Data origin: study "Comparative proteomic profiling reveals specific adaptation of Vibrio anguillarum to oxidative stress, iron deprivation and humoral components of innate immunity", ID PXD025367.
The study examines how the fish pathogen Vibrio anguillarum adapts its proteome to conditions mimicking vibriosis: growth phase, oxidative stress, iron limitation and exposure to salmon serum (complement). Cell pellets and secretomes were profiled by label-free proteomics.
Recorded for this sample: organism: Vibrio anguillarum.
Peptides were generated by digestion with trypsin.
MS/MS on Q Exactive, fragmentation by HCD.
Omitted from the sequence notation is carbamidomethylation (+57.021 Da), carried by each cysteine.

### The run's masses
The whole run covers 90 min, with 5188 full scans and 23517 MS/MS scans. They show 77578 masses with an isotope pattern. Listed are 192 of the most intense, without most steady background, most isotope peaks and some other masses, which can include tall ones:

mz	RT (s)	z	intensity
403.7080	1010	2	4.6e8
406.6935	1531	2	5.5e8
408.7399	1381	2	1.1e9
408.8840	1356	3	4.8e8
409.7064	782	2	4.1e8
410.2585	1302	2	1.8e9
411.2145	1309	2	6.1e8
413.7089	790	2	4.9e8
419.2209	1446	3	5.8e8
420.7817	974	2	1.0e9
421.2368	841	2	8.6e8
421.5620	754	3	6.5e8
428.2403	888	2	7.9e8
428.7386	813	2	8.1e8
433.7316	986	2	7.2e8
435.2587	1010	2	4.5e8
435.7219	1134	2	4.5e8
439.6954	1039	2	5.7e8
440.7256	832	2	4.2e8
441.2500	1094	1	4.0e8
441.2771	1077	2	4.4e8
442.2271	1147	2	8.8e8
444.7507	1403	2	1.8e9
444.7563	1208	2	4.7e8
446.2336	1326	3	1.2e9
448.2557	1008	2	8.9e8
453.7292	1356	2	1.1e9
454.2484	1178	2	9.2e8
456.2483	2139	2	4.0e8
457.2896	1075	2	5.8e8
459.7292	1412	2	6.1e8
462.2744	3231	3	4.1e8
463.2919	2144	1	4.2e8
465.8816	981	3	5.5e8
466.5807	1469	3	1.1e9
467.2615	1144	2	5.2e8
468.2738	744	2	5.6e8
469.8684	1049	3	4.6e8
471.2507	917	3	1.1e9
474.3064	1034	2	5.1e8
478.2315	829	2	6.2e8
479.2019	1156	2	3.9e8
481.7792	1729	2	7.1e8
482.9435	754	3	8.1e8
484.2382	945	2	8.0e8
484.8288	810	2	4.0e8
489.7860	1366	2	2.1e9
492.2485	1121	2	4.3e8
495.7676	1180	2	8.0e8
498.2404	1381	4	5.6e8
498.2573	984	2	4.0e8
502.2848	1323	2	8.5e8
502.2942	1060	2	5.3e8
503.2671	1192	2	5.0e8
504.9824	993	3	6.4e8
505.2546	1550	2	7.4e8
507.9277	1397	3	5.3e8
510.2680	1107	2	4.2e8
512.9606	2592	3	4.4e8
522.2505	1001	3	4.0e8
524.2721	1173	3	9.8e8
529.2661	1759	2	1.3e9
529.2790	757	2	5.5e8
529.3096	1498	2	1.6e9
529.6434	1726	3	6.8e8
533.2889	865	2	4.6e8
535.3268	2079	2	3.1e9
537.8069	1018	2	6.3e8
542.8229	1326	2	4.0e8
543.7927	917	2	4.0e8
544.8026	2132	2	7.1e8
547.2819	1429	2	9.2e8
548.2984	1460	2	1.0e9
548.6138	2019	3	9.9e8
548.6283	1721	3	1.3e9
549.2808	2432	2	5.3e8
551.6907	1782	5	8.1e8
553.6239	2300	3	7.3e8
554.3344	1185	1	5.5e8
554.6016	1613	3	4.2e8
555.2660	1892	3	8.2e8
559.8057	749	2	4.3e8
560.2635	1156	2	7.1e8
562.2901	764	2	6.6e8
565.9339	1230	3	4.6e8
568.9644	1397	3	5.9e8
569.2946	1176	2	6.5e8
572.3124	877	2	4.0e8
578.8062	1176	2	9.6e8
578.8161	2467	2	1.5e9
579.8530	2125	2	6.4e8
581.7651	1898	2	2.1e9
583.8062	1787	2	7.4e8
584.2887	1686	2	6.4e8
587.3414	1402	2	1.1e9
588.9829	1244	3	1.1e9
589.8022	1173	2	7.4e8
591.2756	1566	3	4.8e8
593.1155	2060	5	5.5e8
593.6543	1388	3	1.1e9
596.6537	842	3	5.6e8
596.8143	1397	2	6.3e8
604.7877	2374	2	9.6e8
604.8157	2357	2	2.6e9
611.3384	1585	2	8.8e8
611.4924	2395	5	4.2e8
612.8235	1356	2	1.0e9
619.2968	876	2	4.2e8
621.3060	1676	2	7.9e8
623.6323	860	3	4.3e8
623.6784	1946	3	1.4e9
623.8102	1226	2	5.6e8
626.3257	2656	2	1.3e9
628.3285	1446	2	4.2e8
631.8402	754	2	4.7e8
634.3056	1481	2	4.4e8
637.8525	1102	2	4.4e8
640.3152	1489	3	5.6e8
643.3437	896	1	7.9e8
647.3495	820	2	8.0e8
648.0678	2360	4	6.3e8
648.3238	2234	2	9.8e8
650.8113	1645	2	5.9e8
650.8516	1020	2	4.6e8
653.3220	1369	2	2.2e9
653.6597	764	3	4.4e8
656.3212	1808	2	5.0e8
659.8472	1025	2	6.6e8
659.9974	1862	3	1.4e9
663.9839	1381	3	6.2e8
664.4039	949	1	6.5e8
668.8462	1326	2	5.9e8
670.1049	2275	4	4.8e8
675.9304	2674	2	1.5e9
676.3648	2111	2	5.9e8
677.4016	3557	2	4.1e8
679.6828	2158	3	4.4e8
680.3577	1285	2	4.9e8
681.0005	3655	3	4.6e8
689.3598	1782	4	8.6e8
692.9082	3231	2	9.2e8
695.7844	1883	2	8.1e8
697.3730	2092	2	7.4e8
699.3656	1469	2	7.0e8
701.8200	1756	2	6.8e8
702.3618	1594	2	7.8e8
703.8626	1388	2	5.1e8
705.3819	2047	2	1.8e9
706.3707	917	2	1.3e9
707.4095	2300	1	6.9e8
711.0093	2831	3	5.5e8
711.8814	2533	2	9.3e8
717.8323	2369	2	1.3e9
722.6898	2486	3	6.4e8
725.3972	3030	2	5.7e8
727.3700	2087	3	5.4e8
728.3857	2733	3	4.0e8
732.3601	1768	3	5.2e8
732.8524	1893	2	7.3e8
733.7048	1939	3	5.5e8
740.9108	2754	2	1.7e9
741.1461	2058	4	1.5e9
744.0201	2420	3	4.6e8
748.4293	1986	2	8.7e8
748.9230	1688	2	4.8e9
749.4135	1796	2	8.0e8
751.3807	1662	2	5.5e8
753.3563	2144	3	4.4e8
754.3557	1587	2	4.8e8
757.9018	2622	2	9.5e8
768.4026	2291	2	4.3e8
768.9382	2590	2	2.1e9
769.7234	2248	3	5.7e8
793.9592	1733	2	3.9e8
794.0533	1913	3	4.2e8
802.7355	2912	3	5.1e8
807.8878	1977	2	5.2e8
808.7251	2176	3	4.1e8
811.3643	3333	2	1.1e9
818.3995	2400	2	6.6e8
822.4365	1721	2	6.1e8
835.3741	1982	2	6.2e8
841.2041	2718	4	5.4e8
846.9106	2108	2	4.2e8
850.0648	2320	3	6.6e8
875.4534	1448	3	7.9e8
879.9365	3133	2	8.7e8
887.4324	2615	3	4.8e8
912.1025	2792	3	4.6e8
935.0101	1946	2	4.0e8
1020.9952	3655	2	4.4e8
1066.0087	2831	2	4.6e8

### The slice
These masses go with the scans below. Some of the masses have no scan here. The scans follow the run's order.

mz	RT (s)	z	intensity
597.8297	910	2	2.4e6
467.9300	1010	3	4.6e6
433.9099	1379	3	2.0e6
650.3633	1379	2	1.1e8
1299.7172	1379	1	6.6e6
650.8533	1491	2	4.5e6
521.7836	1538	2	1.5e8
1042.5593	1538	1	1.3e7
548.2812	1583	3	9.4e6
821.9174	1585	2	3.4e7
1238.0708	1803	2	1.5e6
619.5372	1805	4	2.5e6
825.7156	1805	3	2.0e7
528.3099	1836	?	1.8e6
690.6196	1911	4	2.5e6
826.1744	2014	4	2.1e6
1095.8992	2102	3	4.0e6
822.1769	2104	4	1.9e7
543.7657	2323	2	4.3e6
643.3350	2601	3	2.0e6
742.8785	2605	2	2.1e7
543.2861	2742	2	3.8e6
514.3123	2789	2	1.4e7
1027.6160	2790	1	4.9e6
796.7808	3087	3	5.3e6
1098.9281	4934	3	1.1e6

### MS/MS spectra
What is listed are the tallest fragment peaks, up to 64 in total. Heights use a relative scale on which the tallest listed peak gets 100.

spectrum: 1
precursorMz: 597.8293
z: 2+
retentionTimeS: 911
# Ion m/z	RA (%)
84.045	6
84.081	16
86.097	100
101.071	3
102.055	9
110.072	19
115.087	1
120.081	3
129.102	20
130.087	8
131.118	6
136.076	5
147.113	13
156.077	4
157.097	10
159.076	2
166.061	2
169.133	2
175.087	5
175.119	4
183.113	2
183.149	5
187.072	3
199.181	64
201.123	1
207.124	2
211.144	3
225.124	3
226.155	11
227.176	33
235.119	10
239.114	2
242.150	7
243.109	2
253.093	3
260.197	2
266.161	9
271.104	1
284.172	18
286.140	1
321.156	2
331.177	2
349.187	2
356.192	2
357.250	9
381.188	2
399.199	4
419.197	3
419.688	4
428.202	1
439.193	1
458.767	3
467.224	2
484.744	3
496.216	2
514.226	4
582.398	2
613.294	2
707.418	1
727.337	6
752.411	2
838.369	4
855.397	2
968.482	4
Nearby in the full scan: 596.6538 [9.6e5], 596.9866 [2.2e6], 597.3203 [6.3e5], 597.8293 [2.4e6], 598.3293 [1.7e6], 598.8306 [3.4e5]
Ion assignments:
m/z 84.045: immonium Q-NH3
m/z 84.081: immonium K-NH3
m/z 86.097: immonium L/I
m/z 101.071: immonium Q
m/z 110.072: immonium H
m/z 129.102: y1-H2O
m/z 130.087: y1-NH3
m/z 147.113: y1
m/z 199.181: a2
m/z 227.176: b2
m/z 242.150: int IQ
m/z 243.109: int QN
m/z 253.093: int DH
m/z 266.161: y2-H2O
m/z 284.172: y2
m/z 356.192: int IQN
m/z 381.188: y3-H2O
m/z 399.199: y3
m/z 419.197: y7-H2O++
m/z 419.688: y7-NH3++
m/z 428.202: y7++
m/z 484.744: y8++
m/z 496.216: y4-H2O
m/z 514.226: y4
m/z 613.294: y5
m/z 727.337: y6
m/z 838.369: y7-NH3
m/z 855.397: y7
m/z 968.482: y8
Leading candidate: LIIQNVDDHK
Match probability: 99%

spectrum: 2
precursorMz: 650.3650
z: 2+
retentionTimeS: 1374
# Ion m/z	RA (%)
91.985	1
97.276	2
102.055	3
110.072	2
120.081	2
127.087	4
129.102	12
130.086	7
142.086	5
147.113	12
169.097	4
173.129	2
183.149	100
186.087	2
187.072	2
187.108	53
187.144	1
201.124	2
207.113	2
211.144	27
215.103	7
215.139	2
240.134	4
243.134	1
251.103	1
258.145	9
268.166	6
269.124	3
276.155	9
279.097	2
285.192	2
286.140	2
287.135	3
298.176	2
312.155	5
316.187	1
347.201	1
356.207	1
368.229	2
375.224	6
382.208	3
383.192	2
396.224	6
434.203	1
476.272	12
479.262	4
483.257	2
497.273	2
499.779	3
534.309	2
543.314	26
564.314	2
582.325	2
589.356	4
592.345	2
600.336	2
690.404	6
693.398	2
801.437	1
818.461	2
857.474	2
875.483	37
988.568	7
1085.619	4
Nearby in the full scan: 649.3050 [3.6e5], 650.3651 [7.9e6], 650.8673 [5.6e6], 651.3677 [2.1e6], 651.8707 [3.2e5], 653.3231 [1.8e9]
Ion assignments:
m/z 102.055: immonium E
m/z 129.102: y1-H2O
m/z 130.086: y1-NH3
m/z 147.113: y1
m/z 173.129: int TV-CO
m/z 183.149: int PI-CO
m/z 186.087: int GQ
m/z 187.108: a2
m/z 187.144: int TI-CO
m/z 201.124: int TV
m/z 211.144: int PI
m/z 215.103: b2
m/z 215.139: int TI
m/z 258.145: y2-H2O
m/z 268.166: int PIG
m/z 269.124: int GQT-H2O
m/z 276.155: y2
m/z 287.135: int GQT
m/z 298.176: int TIT-H2O
m/z 312.155: b3
m/z 316.187: int TIT
m/z 375.224: y3
m/z 396.224: int PIGQ
m/z 476.272: y4
m/z 497.273: int PIGQT
m/z 534.309: y10-H2O++
m/z 543.314: y10++
m/z 589.356: y5
m/z 690.404: y6
m/z 801.437: y7-NH3
m/z 818.461: y7
m/z 857.474: y8-H2O
m/z 875.483: y8
m/z 988.568: y9
m/z 1085.619: y10
Leading candidate: DVPIGQTITVEK
Match probability: 99%

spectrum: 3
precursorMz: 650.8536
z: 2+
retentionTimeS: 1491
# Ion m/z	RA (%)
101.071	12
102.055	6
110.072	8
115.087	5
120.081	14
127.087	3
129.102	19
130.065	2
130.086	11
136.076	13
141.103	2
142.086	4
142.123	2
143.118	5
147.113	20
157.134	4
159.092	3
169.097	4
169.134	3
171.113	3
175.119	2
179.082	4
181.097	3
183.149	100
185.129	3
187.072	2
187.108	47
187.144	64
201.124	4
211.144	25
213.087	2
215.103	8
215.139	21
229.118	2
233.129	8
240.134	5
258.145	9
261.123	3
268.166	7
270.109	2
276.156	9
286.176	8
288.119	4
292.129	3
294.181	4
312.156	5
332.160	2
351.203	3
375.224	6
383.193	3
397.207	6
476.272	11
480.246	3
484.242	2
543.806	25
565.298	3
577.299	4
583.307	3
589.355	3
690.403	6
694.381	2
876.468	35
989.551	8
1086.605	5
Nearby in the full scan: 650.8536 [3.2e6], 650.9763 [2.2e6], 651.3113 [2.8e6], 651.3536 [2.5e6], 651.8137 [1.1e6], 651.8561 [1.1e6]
Relative to scan 2, the neutral mass is about 0.98 Da heavier. The peaks in common include that scan's b2, b3, y1, y2, y3, y4, y5 and y6. Moved by the same mass, divided by the ion's charge: that scan's y8 to 876.468, y9 to 989.551, y10 to 1086.605, y10++ to 543.806.
Ion assignments:
m/z 102.055: immonium E
m/z 129.102: y1-H2O
m/z 130.086: y1-NH3
m/z 147.113: y1
m/z 187.108: a2
m/z 215.103: b2
m/z 258.145: y2-H2O
m/z 268.166: int PIG
m/z 270.109: int GQ[+0.9840]T-H2O
m/z 276.156: y2
m/z 288.119: int GQ[+0.9840]T
m/z 312.156: b3
m/z 375.224: y3
m/z 397.207: int PIGQ[+0.9840]
m/z 476.272: y4
m/z 543.806: y10++
m/z 589.355: y5
m/z 690.403: y6
m/z 876.468: y8
m/z 989.551: y9
m/z 1086.605: y10
Leading candidate: DVPIGQ[+0.9840]TITVEK
Match probability: 98%

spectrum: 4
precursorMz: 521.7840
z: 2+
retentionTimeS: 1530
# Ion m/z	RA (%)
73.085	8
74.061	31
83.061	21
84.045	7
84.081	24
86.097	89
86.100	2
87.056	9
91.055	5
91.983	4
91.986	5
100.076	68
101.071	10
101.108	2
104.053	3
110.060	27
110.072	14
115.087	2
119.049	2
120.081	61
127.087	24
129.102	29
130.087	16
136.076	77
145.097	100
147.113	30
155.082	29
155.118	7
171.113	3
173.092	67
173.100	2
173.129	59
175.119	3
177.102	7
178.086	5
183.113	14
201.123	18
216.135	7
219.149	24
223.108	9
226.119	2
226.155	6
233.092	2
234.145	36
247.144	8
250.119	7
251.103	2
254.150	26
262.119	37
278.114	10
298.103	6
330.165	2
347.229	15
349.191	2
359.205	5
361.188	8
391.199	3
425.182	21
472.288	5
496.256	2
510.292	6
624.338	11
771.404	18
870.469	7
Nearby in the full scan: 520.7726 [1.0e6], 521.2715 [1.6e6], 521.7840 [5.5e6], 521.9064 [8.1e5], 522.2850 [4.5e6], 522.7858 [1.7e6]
Ion assignments:
m/z 74.061: immonium T
m/z 84.081: immonium K-NH3
m/z 86.097: immonium L/I
m/z 87.056: immonium N
m/z 101.108: immonium K
m/z 120.081: immonium F
m/z 129.102: y1-H2O
m/z 130.087: y1-NH3
m/z 136.076: immonium Y
m/z 145.097: a2
m/z 147.113: y1
m/z 155.082: b2-H2O
m/z 173.092: b2
m/z 173.129: int TV-CO
m/z 183.113: int TV-H2O
m/z 201.123: int TV
m/z 216.135: y2-H2O
m/z 219.149: int VF-CO
m/z 234.145: y2
m/z 247.144: int VF
m/z 250.119: int NY-CO
m/z 254.150: b3-H2O
m/z 262.119: int FN
m/z 278.114: int NY
m/z 347.229: y3
m/z 361.188: int VFN
m/z 391.199: int NYL
m/z 425.182: int FNY
m/z 510.292: y4
m/z 624.338: y5
m/z 771.404: y6
m/z 870.469: y7
Leading candidate: ATVFNYLSK
Match probability: 99%

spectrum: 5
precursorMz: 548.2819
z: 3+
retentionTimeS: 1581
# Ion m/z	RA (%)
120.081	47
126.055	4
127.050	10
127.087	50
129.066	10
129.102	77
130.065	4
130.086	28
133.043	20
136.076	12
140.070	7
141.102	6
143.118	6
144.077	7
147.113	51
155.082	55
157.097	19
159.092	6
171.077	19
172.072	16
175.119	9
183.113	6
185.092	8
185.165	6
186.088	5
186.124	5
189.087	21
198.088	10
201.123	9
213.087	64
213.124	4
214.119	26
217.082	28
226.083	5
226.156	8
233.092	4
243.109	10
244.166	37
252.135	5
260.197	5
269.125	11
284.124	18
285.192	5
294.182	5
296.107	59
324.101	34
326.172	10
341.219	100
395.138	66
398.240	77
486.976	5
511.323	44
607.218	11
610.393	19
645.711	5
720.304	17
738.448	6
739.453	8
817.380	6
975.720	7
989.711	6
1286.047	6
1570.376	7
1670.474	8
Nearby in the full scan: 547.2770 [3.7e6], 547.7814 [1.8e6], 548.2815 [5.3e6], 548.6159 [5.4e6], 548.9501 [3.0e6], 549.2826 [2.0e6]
Ion assignments:
m/z 127.087: int GP-CO
m/z 129.066: int GA
m/z 129.102: y1-H2O
m/z 130.086: y1-NH3
m/z 133.043: a1
m/z 136.076: immonium Y
m/z 144.077: int NG-CO
m/z 147.113: y1
m/z 155.082: int GP
m/z 172.072: int NG
m/z 185.092: int PD-CO
m/z 186.088: int AN
m/z 213.087: int PD
m/z 226.156: y2-H2O
m/z 243.109: int ANG
m/z 244.166: y2
m/z 252.135: int GPP
m/z 284.124: int APD
m/z 296.107: a2
m/z 324.101: b2
m/z 326.172: int PDI
m/z 341.219: y3
m/z 395.138: b3
m/z 398.240: y4
m/z 511.323: y5
m/z 607.218: b5
m/z 610.393: y6
m/z 720.304: b6
m/z 738.448: y8
Leading candidate: CYAPDIANGAVIGPPK
Match probability: 99%

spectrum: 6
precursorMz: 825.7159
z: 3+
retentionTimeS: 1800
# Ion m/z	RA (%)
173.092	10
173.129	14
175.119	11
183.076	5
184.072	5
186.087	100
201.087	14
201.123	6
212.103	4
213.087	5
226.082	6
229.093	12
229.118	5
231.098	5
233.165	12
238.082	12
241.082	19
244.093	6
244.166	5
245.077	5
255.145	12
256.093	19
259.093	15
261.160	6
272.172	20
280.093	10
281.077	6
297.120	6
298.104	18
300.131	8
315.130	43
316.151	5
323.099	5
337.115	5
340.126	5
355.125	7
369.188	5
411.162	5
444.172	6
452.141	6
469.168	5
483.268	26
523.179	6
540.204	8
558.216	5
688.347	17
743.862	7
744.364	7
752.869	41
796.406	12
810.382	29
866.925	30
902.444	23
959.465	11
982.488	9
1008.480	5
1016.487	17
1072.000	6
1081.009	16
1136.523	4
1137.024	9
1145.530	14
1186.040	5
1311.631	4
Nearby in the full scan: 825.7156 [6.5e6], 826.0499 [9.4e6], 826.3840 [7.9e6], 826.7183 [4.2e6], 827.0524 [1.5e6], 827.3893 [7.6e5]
Ion assignments:
m/z 173.092: int AE-CO
m/z 175.119: y1
m/z 183.076: int AE-H2O
m/z 186.087: b2
m/z 201.087: int AE
m/z 201.123: int LD-CO
m/z 212.103: int PN
m/z 226.082: int EN-H2O
m/z 229.093: int NN
m/z 229.118: int LD
m/z 231.098: int EE-CO
m/z 241.082: int EE-H2O
m/z 244.093: int EN
m/z 245.077: int DE
m/z 255.145: y2-NH3
m/z 259.093: int EE
m/z 272.172: y2
m/z 297.120: b3-H2O
m/z 298.104: b3-NH3
m/z 300.131: int NNA
m/z 315.130: b3
m/z 369.188: y3-NH3
m/z 444.172: b4
m/z 483.268: y4
m/z 540.204: b5-H2O
m/z 558.216: b5
m/z 688.347: y11++
m/z 743.862: y12-H2O++
m/z 744.364: y12-H2O++ M+1
m/z 752.869: y12++
m/z 796.406: y7-NH3
m/z 810.382: y13++
m/z 866.925: y14++
m/z 902.444: y15++
m/z 959.465: y16++
m/z 982.488: y8-NH3
m/z 1016.487: y17++
m/z 1072.000: y18-H2O++
m/z 1081.009: y18++
m/z 1136.523: y19-H2O++
m/z 1137.024: y19-NH3++
m/z 1145.530: y19++
Leading candidate: NAEENNALDEFTQWSSRPNPR
Match probability: 99%

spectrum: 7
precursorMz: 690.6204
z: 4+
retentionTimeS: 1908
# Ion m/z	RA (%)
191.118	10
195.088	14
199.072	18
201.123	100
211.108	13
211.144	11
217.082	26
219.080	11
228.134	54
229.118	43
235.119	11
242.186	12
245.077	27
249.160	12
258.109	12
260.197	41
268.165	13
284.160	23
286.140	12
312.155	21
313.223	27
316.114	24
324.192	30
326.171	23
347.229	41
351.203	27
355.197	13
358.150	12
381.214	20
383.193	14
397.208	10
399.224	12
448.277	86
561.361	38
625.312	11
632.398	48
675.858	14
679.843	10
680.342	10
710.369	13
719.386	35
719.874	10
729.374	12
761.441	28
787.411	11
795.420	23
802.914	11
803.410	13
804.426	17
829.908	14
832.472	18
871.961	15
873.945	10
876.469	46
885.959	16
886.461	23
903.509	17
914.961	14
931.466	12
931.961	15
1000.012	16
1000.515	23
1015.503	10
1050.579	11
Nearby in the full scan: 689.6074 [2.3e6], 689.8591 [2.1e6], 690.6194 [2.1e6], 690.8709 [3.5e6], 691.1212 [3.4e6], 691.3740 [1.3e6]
Ion assignments:
m/z 228.134: b3
m/z 242.186: y2-H2O
m/z 260.197: y2
m/z 316.114: int DEA
m/z 347.229: y3
m/z 358.150: int YGH
m/z 448.277: y4
m/z 561.361: y5
m/z 632.398: y6
m/z 675.858: b12++
m/z 761.441: y7
m/z 795.420: b15-H2O++
m/z 804.426: b15++
m/z 876.469: y8
m/z 885.959: b16++
m/z 886.461: b16++ M+1
m/z 1000.012: b18++
m/z 1000.515: b18++ M+1
Leading candidate: GLGLYGHYVRPHVGTYLDEAITSIK
Match probability: 90%

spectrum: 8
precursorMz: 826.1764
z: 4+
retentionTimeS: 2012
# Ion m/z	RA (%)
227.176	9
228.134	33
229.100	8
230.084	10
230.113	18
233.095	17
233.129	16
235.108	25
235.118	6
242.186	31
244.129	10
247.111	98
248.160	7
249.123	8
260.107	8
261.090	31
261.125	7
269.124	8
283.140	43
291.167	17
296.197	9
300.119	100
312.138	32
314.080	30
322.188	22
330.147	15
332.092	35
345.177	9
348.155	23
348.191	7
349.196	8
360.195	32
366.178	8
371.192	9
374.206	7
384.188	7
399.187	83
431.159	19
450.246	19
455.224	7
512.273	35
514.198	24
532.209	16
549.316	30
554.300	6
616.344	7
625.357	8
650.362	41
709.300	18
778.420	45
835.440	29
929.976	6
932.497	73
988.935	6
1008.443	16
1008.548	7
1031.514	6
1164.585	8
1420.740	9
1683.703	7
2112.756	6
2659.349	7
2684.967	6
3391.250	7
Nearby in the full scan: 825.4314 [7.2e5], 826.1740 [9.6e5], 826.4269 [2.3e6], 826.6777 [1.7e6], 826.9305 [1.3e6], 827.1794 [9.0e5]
Ion assignments:
m/z 229.100: b2-H2O
m/z 247.111: b2
m/z 269.124: int NPG
m/z 283.140: int PGQ
m/z 296.197: b3-CH4SO
m/z 312.138: int PMT-H2O
m/z 322.188: y2
m/z 330.147: int PMT
m/z 345.177: int TDK
m/z 348.155: int PYS
m/z 348.191: int TFV
m/z 360.195: b3
m/z 374.206: int PIY
m/z 384.188: int PGQT
m/z 450.246: y3
m/z 549.316: y4
m/z 650.362: y5
m/z 778.420: y6
m/z 835.440: b7
m/z 932.497: b8
m/z 1164.585: b10
Leading candidate: VM[+15.9949]IKPYSPMTFVQTDKPIYNPGQTVQFR
Match probability: 90%

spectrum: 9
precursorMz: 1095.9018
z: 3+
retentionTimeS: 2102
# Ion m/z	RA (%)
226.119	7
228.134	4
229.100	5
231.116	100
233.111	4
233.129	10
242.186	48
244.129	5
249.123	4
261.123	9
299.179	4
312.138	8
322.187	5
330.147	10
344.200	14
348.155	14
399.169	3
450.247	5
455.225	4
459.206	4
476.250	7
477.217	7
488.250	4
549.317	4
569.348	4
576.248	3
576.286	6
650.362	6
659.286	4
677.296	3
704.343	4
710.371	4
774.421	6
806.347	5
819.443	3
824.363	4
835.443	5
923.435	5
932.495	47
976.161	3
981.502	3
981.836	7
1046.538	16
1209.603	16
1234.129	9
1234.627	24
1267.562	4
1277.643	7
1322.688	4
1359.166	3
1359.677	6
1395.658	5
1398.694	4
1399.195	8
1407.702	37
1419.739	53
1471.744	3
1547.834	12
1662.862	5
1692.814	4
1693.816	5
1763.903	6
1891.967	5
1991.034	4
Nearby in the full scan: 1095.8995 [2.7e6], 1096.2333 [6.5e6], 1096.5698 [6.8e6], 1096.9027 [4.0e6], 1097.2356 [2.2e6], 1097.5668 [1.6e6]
Relative to scan 8, this peptide measures about 15.99 Da lighter. Shared peaks include scan 8's y2, y3, y4 and y5. Moved by the same mass: scan 8's b2 to 231.116, b3 to 344.200, b7 to 819.443.
Ion assignments:
m/z 228.134: int VQ
m/z 229.100: int PM
m/z 231.116: b2
m/z 233.129: int PY-CO
m/z 242.186: int IK
m/z 244.129: int DK
m/z 249.123: int TF
m/z 261.123: int PY
m/z 312.138: int PMT-H2O
m/z 322.187: y2
m/z 330.147: int PMT
m/z 344.200: b3
m/z 348.155: int PYS
m/z 450.247: y3
m/z 476.250: int KPYS
m/z 477.217: int PMTF
m/z 488.250: int PIYN
m/z 549.317: y4
m/z 569.348: b5
m/z 576.248: int PYSPM
m/z 576.286: int PMTFV
m/z 650.362: y5
m/z 677.296: int PYSPMT
m/z 704.343: int PMTFVQ
m/z 710.371: y12++
m/z 774.421: y13++
m/z 819.443: b7
m/z 835.443: y7
m/z 932.495: y8
m/z 981.502: y25+++
m/z 981.836: y25+++ M+1
m/z 1046.538: y9
m/z 1209.603: y10
m/z 1234.129: y21++
m/z 1234.627: y21++ M+1
m/z 1277.643: y22++
m/z 1322.688: y11
m/z 1359.166: y23++
m/z 1359.677: y23++ M+1
m/z 1398.694: y24-H2O++
m/z 1399.195: y24-NH3++
m/z 1407.702: y24++
m/z 1419.739: y12
m/z 1471.744: y25++
m/z 1547.834: y13
m/z 1662.862: y14
m/z 1763.903: y15
m/z 1891.967: y16
m/z 1991.034: y17
Leading candidate: VMIKPYSPMTFVQTDKPIYNPGQTVQFR
Match probability: 99%

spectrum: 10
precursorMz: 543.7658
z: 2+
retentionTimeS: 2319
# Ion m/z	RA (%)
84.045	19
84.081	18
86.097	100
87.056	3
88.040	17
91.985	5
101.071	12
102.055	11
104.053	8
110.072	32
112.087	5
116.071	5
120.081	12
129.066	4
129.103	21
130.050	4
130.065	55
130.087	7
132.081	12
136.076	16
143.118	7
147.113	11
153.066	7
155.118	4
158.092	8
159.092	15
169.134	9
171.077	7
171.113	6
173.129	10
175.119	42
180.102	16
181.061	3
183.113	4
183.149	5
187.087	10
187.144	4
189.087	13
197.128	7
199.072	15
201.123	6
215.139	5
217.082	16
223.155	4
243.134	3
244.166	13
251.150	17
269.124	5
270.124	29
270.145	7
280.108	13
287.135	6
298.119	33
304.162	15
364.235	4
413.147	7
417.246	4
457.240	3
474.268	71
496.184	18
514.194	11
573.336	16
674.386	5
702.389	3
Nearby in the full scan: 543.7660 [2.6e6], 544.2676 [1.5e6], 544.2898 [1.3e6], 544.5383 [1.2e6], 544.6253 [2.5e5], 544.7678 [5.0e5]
Ion assignments:
m/z 84.045: a1
m/z 86.097: immonium L/I
m/z 88.040: immonium D
m/z 101.071: immonium Q
m/z 102.055: immonium E
m/z 112.087: immonium R-NH3
m/z 143.118: int GL-CO
m/z 158.092: y1-NH3
m/z 159.092: immonium W
m/z 171.113: int GL
m/z 173.129: int TV-CO
m/z 175.119: y1
m/z 183.113: int TV-H2O
m/z 189.087: int DT-CO
m/z 199.072: int DT-H2O
m/z 201.123: int TV
m/z 215.139: int LE-CO
m/z 217.082: int DT
m/z 243.134: int LE
m/z 270.124: a2
m/z 280.108: b2-H2O
m/z 287.135: y2-NH3
m/z 298.119: b2
m/z 304.162: y2
m/z 413.147: b3
m/z 417.246: y3
m/z 457.240: y4-NH3
m/z 474.268: y4
m/z 496.184: b4-H2O
m/z 514.194: b4
m/z 573.336: y5
m/z 674.386: y6
Leading candidate: [-17.0265]-QWDTVGLER
Match probability: 99%

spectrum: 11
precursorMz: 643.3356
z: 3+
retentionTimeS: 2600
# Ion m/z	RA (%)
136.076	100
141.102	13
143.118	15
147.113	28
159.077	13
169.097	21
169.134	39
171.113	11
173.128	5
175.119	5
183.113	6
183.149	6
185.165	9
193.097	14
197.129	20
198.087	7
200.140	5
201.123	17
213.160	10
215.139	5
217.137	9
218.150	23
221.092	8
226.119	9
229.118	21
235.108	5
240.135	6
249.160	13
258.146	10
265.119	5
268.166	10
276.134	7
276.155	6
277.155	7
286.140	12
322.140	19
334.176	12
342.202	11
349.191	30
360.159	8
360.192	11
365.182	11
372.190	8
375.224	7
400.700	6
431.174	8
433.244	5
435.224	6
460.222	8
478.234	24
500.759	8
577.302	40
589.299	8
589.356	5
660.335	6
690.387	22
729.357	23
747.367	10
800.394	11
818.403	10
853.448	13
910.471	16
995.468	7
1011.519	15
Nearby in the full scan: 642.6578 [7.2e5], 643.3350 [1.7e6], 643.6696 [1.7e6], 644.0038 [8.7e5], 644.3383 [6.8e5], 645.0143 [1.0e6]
Ion assignments:
m/z 136.076: immonium Y
m/z 141.102: a2
m/z 143.118: int AV-CO
m/z 147.113: y1
m/z 159.077: int TG
m/z 169.097: b2
m/z 169.134: int PV-CO
m/z 171.113: int AV
m/z 185.165: int IV-CO
m/z 193.097: int GY-CO
m/z 197.129: int PV
m/z 200.140: y2-H2O
m/z 201.123: y2-NH3
m/z 213.160: int IV
m/z 218.150: y2
m/z 221.092: int GY
m/z 229.118: int VE
m/z 240.135: int SAV-H2O
m/z 249.160: int YI-CO
m/z 258.146: int SAV
m/z 265.119: int YT
m/z 268.166: b3
m/z 277.155: int YI
m/z 322.140: int YTG
m/z 334.176: int GYI
m/z 342.202: int IVE
m/z 349.191: y3
m/z 360.159: int VEM
m/z 360.192: int PVY
m/z 433.244: int GYIV
m/z 435.224: int TGYI
m/z 460.222: y4-H2O
m/z 478.234: y4
m/z 577.302: y5
m/z 589.299: b6
m/z 660.335: b7
m/z 690.387: y6
m/z 729.357: b8-H2O
m/z 747.367: b8
m/z 800.394: b9-H2O
m/z 818.403: b9
m/z 853.448: y7
m/z 910.471: y8
m/z 1011.519: y9
Leading candidate: APVYTGASAVTGYIVEMAK
Match probability: 99%

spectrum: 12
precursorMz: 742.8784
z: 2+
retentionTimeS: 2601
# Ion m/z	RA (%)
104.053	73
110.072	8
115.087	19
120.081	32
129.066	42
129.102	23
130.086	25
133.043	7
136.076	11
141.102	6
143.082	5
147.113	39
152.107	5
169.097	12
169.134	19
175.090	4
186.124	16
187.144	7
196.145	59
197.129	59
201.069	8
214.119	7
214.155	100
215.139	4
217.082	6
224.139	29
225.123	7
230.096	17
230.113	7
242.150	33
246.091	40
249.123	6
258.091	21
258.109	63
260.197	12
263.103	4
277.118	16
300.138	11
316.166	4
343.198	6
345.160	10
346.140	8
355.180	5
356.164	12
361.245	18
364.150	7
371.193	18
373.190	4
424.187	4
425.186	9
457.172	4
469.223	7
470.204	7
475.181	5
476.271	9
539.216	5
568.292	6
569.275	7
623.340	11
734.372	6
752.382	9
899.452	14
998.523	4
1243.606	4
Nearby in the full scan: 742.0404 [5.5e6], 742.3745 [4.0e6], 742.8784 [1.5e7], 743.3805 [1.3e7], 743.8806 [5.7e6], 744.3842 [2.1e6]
Ion assignments:
m/z 104.053: immonium M
m/z 120.081: immonium F
m/z 129.102: y1-H2O
m/z 130.086: y1-NH3
m/z 147.113: y1
m/z 186.124: int NV-CO
m/z 187.144: int TI-CO
m/z 197.129: int TI-H2O
m/z 214.119: int NV
m/z 214.155: a2
m/z 215.139: int TI
m/z 217.082: int DT
m/z 224.139: b2-H2O
m/z 225.123: b2-NH3
m/z 242.150: b2
m/z 246.091: int MN
m/z 249.123: int FE-CO
m/z 260.197: y2
m/z 263.103: int FD
m/z 277.118: int FE
m/z 345.160: int MNV
m/z 346.140: int FDT-H2O
m/z 355.180: b3-H2O
m/z 356.164: b3-NH3
m/z 361.245: y3
m/z 364.150: int FDT
m/z 373.190: b3
m/z 424.187: int FEF
m/z 469.223: b4-H2O
m/z 470.204: b4-NH3
m/z 476.271: y4
m/z 539.216: int FEFD
m/z 568.292: b5-H2O
m/z 569.275: b5-NH3
m/z 623.340: y5
m/z 752.382: y6
m/z 899.452: y7
m/z 998.523: y8
m/z 1243.606: y10
Leading candidate: QIMNVFEFDTIK
Match probability: 99%

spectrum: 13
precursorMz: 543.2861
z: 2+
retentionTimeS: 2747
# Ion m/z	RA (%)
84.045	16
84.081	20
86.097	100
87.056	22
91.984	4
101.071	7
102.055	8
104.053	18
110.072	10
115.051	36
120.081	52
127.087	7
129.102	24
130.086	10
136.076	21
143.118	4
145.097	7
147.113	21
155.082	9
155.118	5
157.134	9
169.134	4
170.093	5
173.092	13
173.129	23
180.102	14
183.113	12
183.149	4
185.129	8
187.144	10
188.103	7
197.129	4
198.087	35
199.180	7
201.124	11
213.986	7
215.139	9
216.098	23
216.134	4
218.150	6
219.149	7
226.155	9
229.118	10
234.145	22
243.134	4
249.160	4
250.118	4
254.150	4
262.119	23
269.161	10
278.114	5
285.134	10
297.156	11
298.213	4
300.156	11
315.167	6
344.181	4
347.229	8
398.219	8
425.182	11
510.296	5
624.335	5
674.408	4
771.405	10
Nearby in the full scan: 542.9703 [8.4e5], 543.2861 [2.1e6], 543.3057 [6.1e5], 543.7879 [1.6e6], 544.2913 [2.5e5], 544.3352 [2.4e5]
Relative to scan 4, the neutral mass is about 43.00 Da heavier. Shared peaks include scan 4's y1, y2, y3, y4, y5 and y6. Shifted by that mass: scan 4's b2 to 216.098.
Ion assignments:
m/z 84.081: immonium K-NH3
m/z 86.097: immonium L/I
m/z 87.056: a1
m/z 115.051: b1
m/z 120.081: immonium F
m/z 129.102: y1-H2O
m/z 130.086: y1-NH3
m/z 136.076: immonium Y
m/z 147.113: y1
m/z 173.129: int TV-CO
m/z 183.113: int TV-H2O
m/z 188.103: a2
m/z 198.087: b2-H2O
m/z 201.124: int TV
m/z 216.098: b2
m/z 216.134: y2-H2O
m/z 234.145: y2
m/z 250.118: int NY-CO
m/z 262.119: int FN
m/z 278.114: int NY
m/z 297.156: b3-H2O
m/z 315.167: b3
m/z 347.229: y3
m/z 425.182: int FNY
m/z 510.296: y4
m/z 624.335: y5
m/z 771.405: y6
Leading candidate: [+43.0058]-ATVFNYLSK
Match probability: 85%
Also possible: another sequence or form (prob. 15%)

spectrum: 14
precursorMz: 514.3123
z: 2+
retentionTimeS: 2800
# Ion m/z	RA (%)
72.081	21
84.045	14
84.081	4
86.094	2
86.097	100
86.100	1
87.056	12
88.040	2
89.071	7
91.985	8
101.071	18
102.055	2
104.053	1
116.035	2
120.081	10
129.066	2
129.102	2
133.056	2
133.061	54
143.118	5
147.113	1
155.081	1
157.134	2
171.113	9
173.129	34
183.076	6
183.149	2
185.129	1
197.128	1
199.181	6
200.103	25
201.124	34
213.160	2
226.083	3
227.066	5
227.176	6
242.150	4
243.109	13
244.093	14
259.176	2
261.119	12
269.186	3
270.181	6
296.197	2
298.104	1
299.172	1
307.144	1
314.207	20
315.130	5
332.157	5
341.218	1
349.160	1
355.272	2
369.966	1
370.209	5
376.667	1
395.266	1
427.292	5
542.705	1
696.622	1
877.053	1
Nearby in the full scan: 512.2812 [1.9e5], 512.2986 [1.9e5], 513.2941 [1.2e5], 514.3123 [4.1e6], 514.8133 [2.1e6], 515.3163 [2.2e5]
Ion assignments:
m/z 72.081: immonium V
m/z 84.045: immonium Q-NH3
m/z 86.097: immonium L/I
m/z 87.056: immonium N
m/z 101.071: immonium Q
m/z 116.035: y1-NH3
m/z 133.061: y1
m/z 143.118: int GL-CO
m/z 157.134: int LA-CO
m/z 171.113: int GL
m/z 173.129: a2
m/z 185.129: int LA
m/z 199.181: int LI-CO
m/z 200.103: int AQ
m/z 201.124: b2
m/z 213.160: int LV
m/z 227.176: int LI
m/z 242.150: int GLA
m/z 243.109: y2-H2O
m/z 244.093: y2-NH3
m/z 261.119: y2
m/z 270.181: int LVG
m/z 296.197: b3-H2O
m/z 314.207: b3
m/z 315.130: y3-NH3
m/z 332.157: y3
m/z 341.218: int VGLA
m/z 370.209: int GLAQ
m/z 427.292: b4
Leading candidate: SLILVGLAQN
Match probability: 99%

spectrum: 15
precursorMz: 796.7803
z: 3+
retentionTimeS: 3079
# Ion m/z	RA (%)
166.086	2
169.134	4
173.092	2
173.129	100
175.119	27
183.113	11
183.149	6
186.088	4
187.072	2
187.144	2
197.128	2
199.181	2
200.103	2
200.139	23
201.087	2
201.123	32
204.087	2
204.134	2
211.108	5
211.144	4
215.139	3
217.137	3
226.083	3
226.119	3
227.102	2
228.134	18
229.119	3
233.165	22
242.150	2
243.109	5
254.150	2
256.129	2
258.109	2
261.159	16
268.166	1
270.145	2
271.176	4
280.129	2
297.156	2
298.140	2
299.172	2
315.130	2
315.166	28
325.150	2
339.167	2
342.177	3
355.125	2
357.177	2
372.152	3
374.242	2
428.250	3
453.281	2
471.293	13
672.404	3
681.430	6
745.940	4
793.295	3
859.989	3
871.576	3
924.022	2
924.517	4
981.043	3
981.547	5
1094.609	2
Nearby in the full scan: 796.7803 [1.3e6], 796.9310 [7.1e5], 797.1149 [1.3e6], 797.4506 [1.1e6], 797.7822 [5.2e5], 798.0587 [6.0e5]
Ion assignments:
m/z 173.129: a2
m/z 175.119: y1
m/z 183.113: b2-H2O
m/z 186.088: int AN
m/z 200.139: int IN-CO
m/z 201.123: b2
m/z 211.108: int EV-H2O
m/z 228.134: int IN
m/z 229.119: int EV
m/z 233.165: int FL-CO
m/z 243.109: int NQ
m/z 258.109: int QE
m/z 261.159: int FL
m/z 271.176: y2-NH3
m/z 297.156: b3-H2O
m/z 298.140: b3-NH3
m/z 315.166: b3
m/z 339.167: int QEV-H2O
m/z 342.177: int NLN
m/z 357.177: int QEV
m/z 372.152: int NQE
m/z 374.242: int FLL
m/z 428.250: b4
m/z 471.293: int PFLL
m/z 672.404: y11++
m/z 745.940: y12++
m/z 859.989: y14++
m/z 871.576: y7
m/z 924.022: y15++
m/z 924.517: y15++ M+1
m/z 981.043: y16++
m/z 981.547: y16++ M+1
m/z 1094.609: y18++
Leading candidate: SINLNQEVFMANRPFLLLIR
Match probability: 90%

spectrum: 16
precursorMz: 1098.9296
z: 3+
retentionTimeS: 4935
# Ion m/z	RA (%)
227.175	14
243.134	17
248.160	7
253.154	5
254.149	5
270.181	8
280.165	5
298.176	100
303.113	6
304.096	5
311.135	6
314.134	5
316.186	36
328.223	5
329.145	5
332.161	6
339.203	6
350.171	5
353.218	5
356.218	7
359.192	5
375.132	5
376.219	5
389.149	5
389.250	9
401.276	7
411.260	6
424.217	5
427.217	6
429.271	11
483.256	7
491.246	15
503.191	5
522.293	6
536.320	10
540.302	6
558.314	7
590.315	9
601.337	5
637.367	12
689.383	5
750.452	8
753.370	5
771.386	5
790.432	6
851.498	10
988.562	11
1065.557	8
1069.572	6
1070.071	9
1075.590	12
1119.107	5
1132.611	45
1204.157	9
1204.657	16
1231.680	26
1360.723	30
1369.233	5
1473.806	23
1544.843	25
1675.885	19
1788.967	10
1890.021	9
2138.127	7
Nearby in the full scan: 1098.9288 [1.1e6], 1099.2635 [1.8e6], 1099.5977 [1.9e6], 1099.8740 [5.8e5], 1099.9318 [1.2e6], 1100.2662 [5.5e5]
Ion assignments:
m/z 227.175: int LL
m/z 243.134: int LE
m/z 270.181: int VGL
m/z 298.176: b3-H2O
m/z 316.186: b3
m/z 328.223: int TLL
m/z 332.161: int TFT-H2O
m/z 350.171: int TFT
m/z 356.218: int LLE
m/z 389.250: y3
m/z 401.276: a4
m/z 411.260: b4-H2O
m/z 429.271: b4
m/z 536.320: y4
m/z 540.302: b5-H2O
m/z 558.314: b5
m/z 637.367: y5
m/z 750.452: y6
m/z 771.386: b8-H2O
m/z 851.498: y7
m/z 988.562: y8
m/z 1069.572: y19++
m/z 1070.071: y19++ M+1
m/z 1075.590: y9
m/z 1119.107: y20++
m/z 1132.611: y10
m/z 1204.157: y22++
m/z 1204.657: y22++ M+1
m/z 1231.680: y11
m/z 1360.723: y12
m/z 1369.233: y26++
m/z 1473.806: y13
m/z 1544.843: y14
m/z 1675.885: y15
m/z 1788.967: y16
m/z 1890.021: y17
m/z 2138.127: y19
Leading candidate: TTLLESGSVGLVTFTLMALEVGSHTLTFTLR
Match probability: 99%

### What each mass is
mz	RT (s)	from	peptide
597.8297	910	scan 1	LIIQNVDDHK
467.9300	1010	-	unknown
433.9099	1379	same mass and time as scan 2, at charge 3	DVPIGQTITVEK
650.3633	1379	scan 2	DVPIGQTITVEK
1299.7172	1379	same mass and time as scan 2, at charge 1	DVPIGQTITVEK
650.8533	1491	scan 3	DVPIGQ[+0.9840]TITVEK
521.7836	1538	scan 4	ATVFNYLSK
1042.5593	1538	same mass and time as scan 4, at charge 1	ATVFNYLSK
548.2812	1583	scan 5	CYAPDIANGAVIGPPK
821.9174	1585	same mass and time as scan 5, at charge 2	CYAPDIANGAVIGPPK
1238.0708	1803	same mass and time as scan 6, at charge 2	NAEENNALDEFTQWSSRPNPR
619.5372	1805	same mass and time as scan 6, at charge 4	NAEENNALDEFTQWSSRPNPR
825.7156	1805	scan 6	NAEENNALDEFTQWSSRPNPR
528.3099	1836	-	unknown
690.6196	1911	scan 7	GLGLYGHYVRPHVGTYLDEAITSIK
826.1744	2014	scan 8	VM[+15.9949]IKPYSPMTFVQTDKPIYNPGQTVQFR
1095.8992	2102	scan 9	VMIKPYSPMTFVQTDKPIYNPGQTVQFR
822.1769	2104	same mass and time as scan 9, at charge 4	VMIKPYSPMTFVQTDKPIYNPGQTVQFR
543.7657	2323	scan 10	[-17.0265]-QWDTVGLER
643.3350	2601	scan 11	APVYTGASAVTGYIVEMAK
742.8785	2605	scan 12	QIMNVFEFDTIK
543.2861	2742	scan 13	[+43.0058]-ATVFNYLSK
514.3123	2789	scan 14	SLILVGLAQN
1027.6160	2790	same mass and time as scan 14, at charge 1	SLILVGLAQN
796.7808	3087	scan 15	SINLNQEVFMANRPFLLLIR
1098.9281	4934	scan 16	TTLLESGSVGLVTFTLMALEVGSHTLTFTLR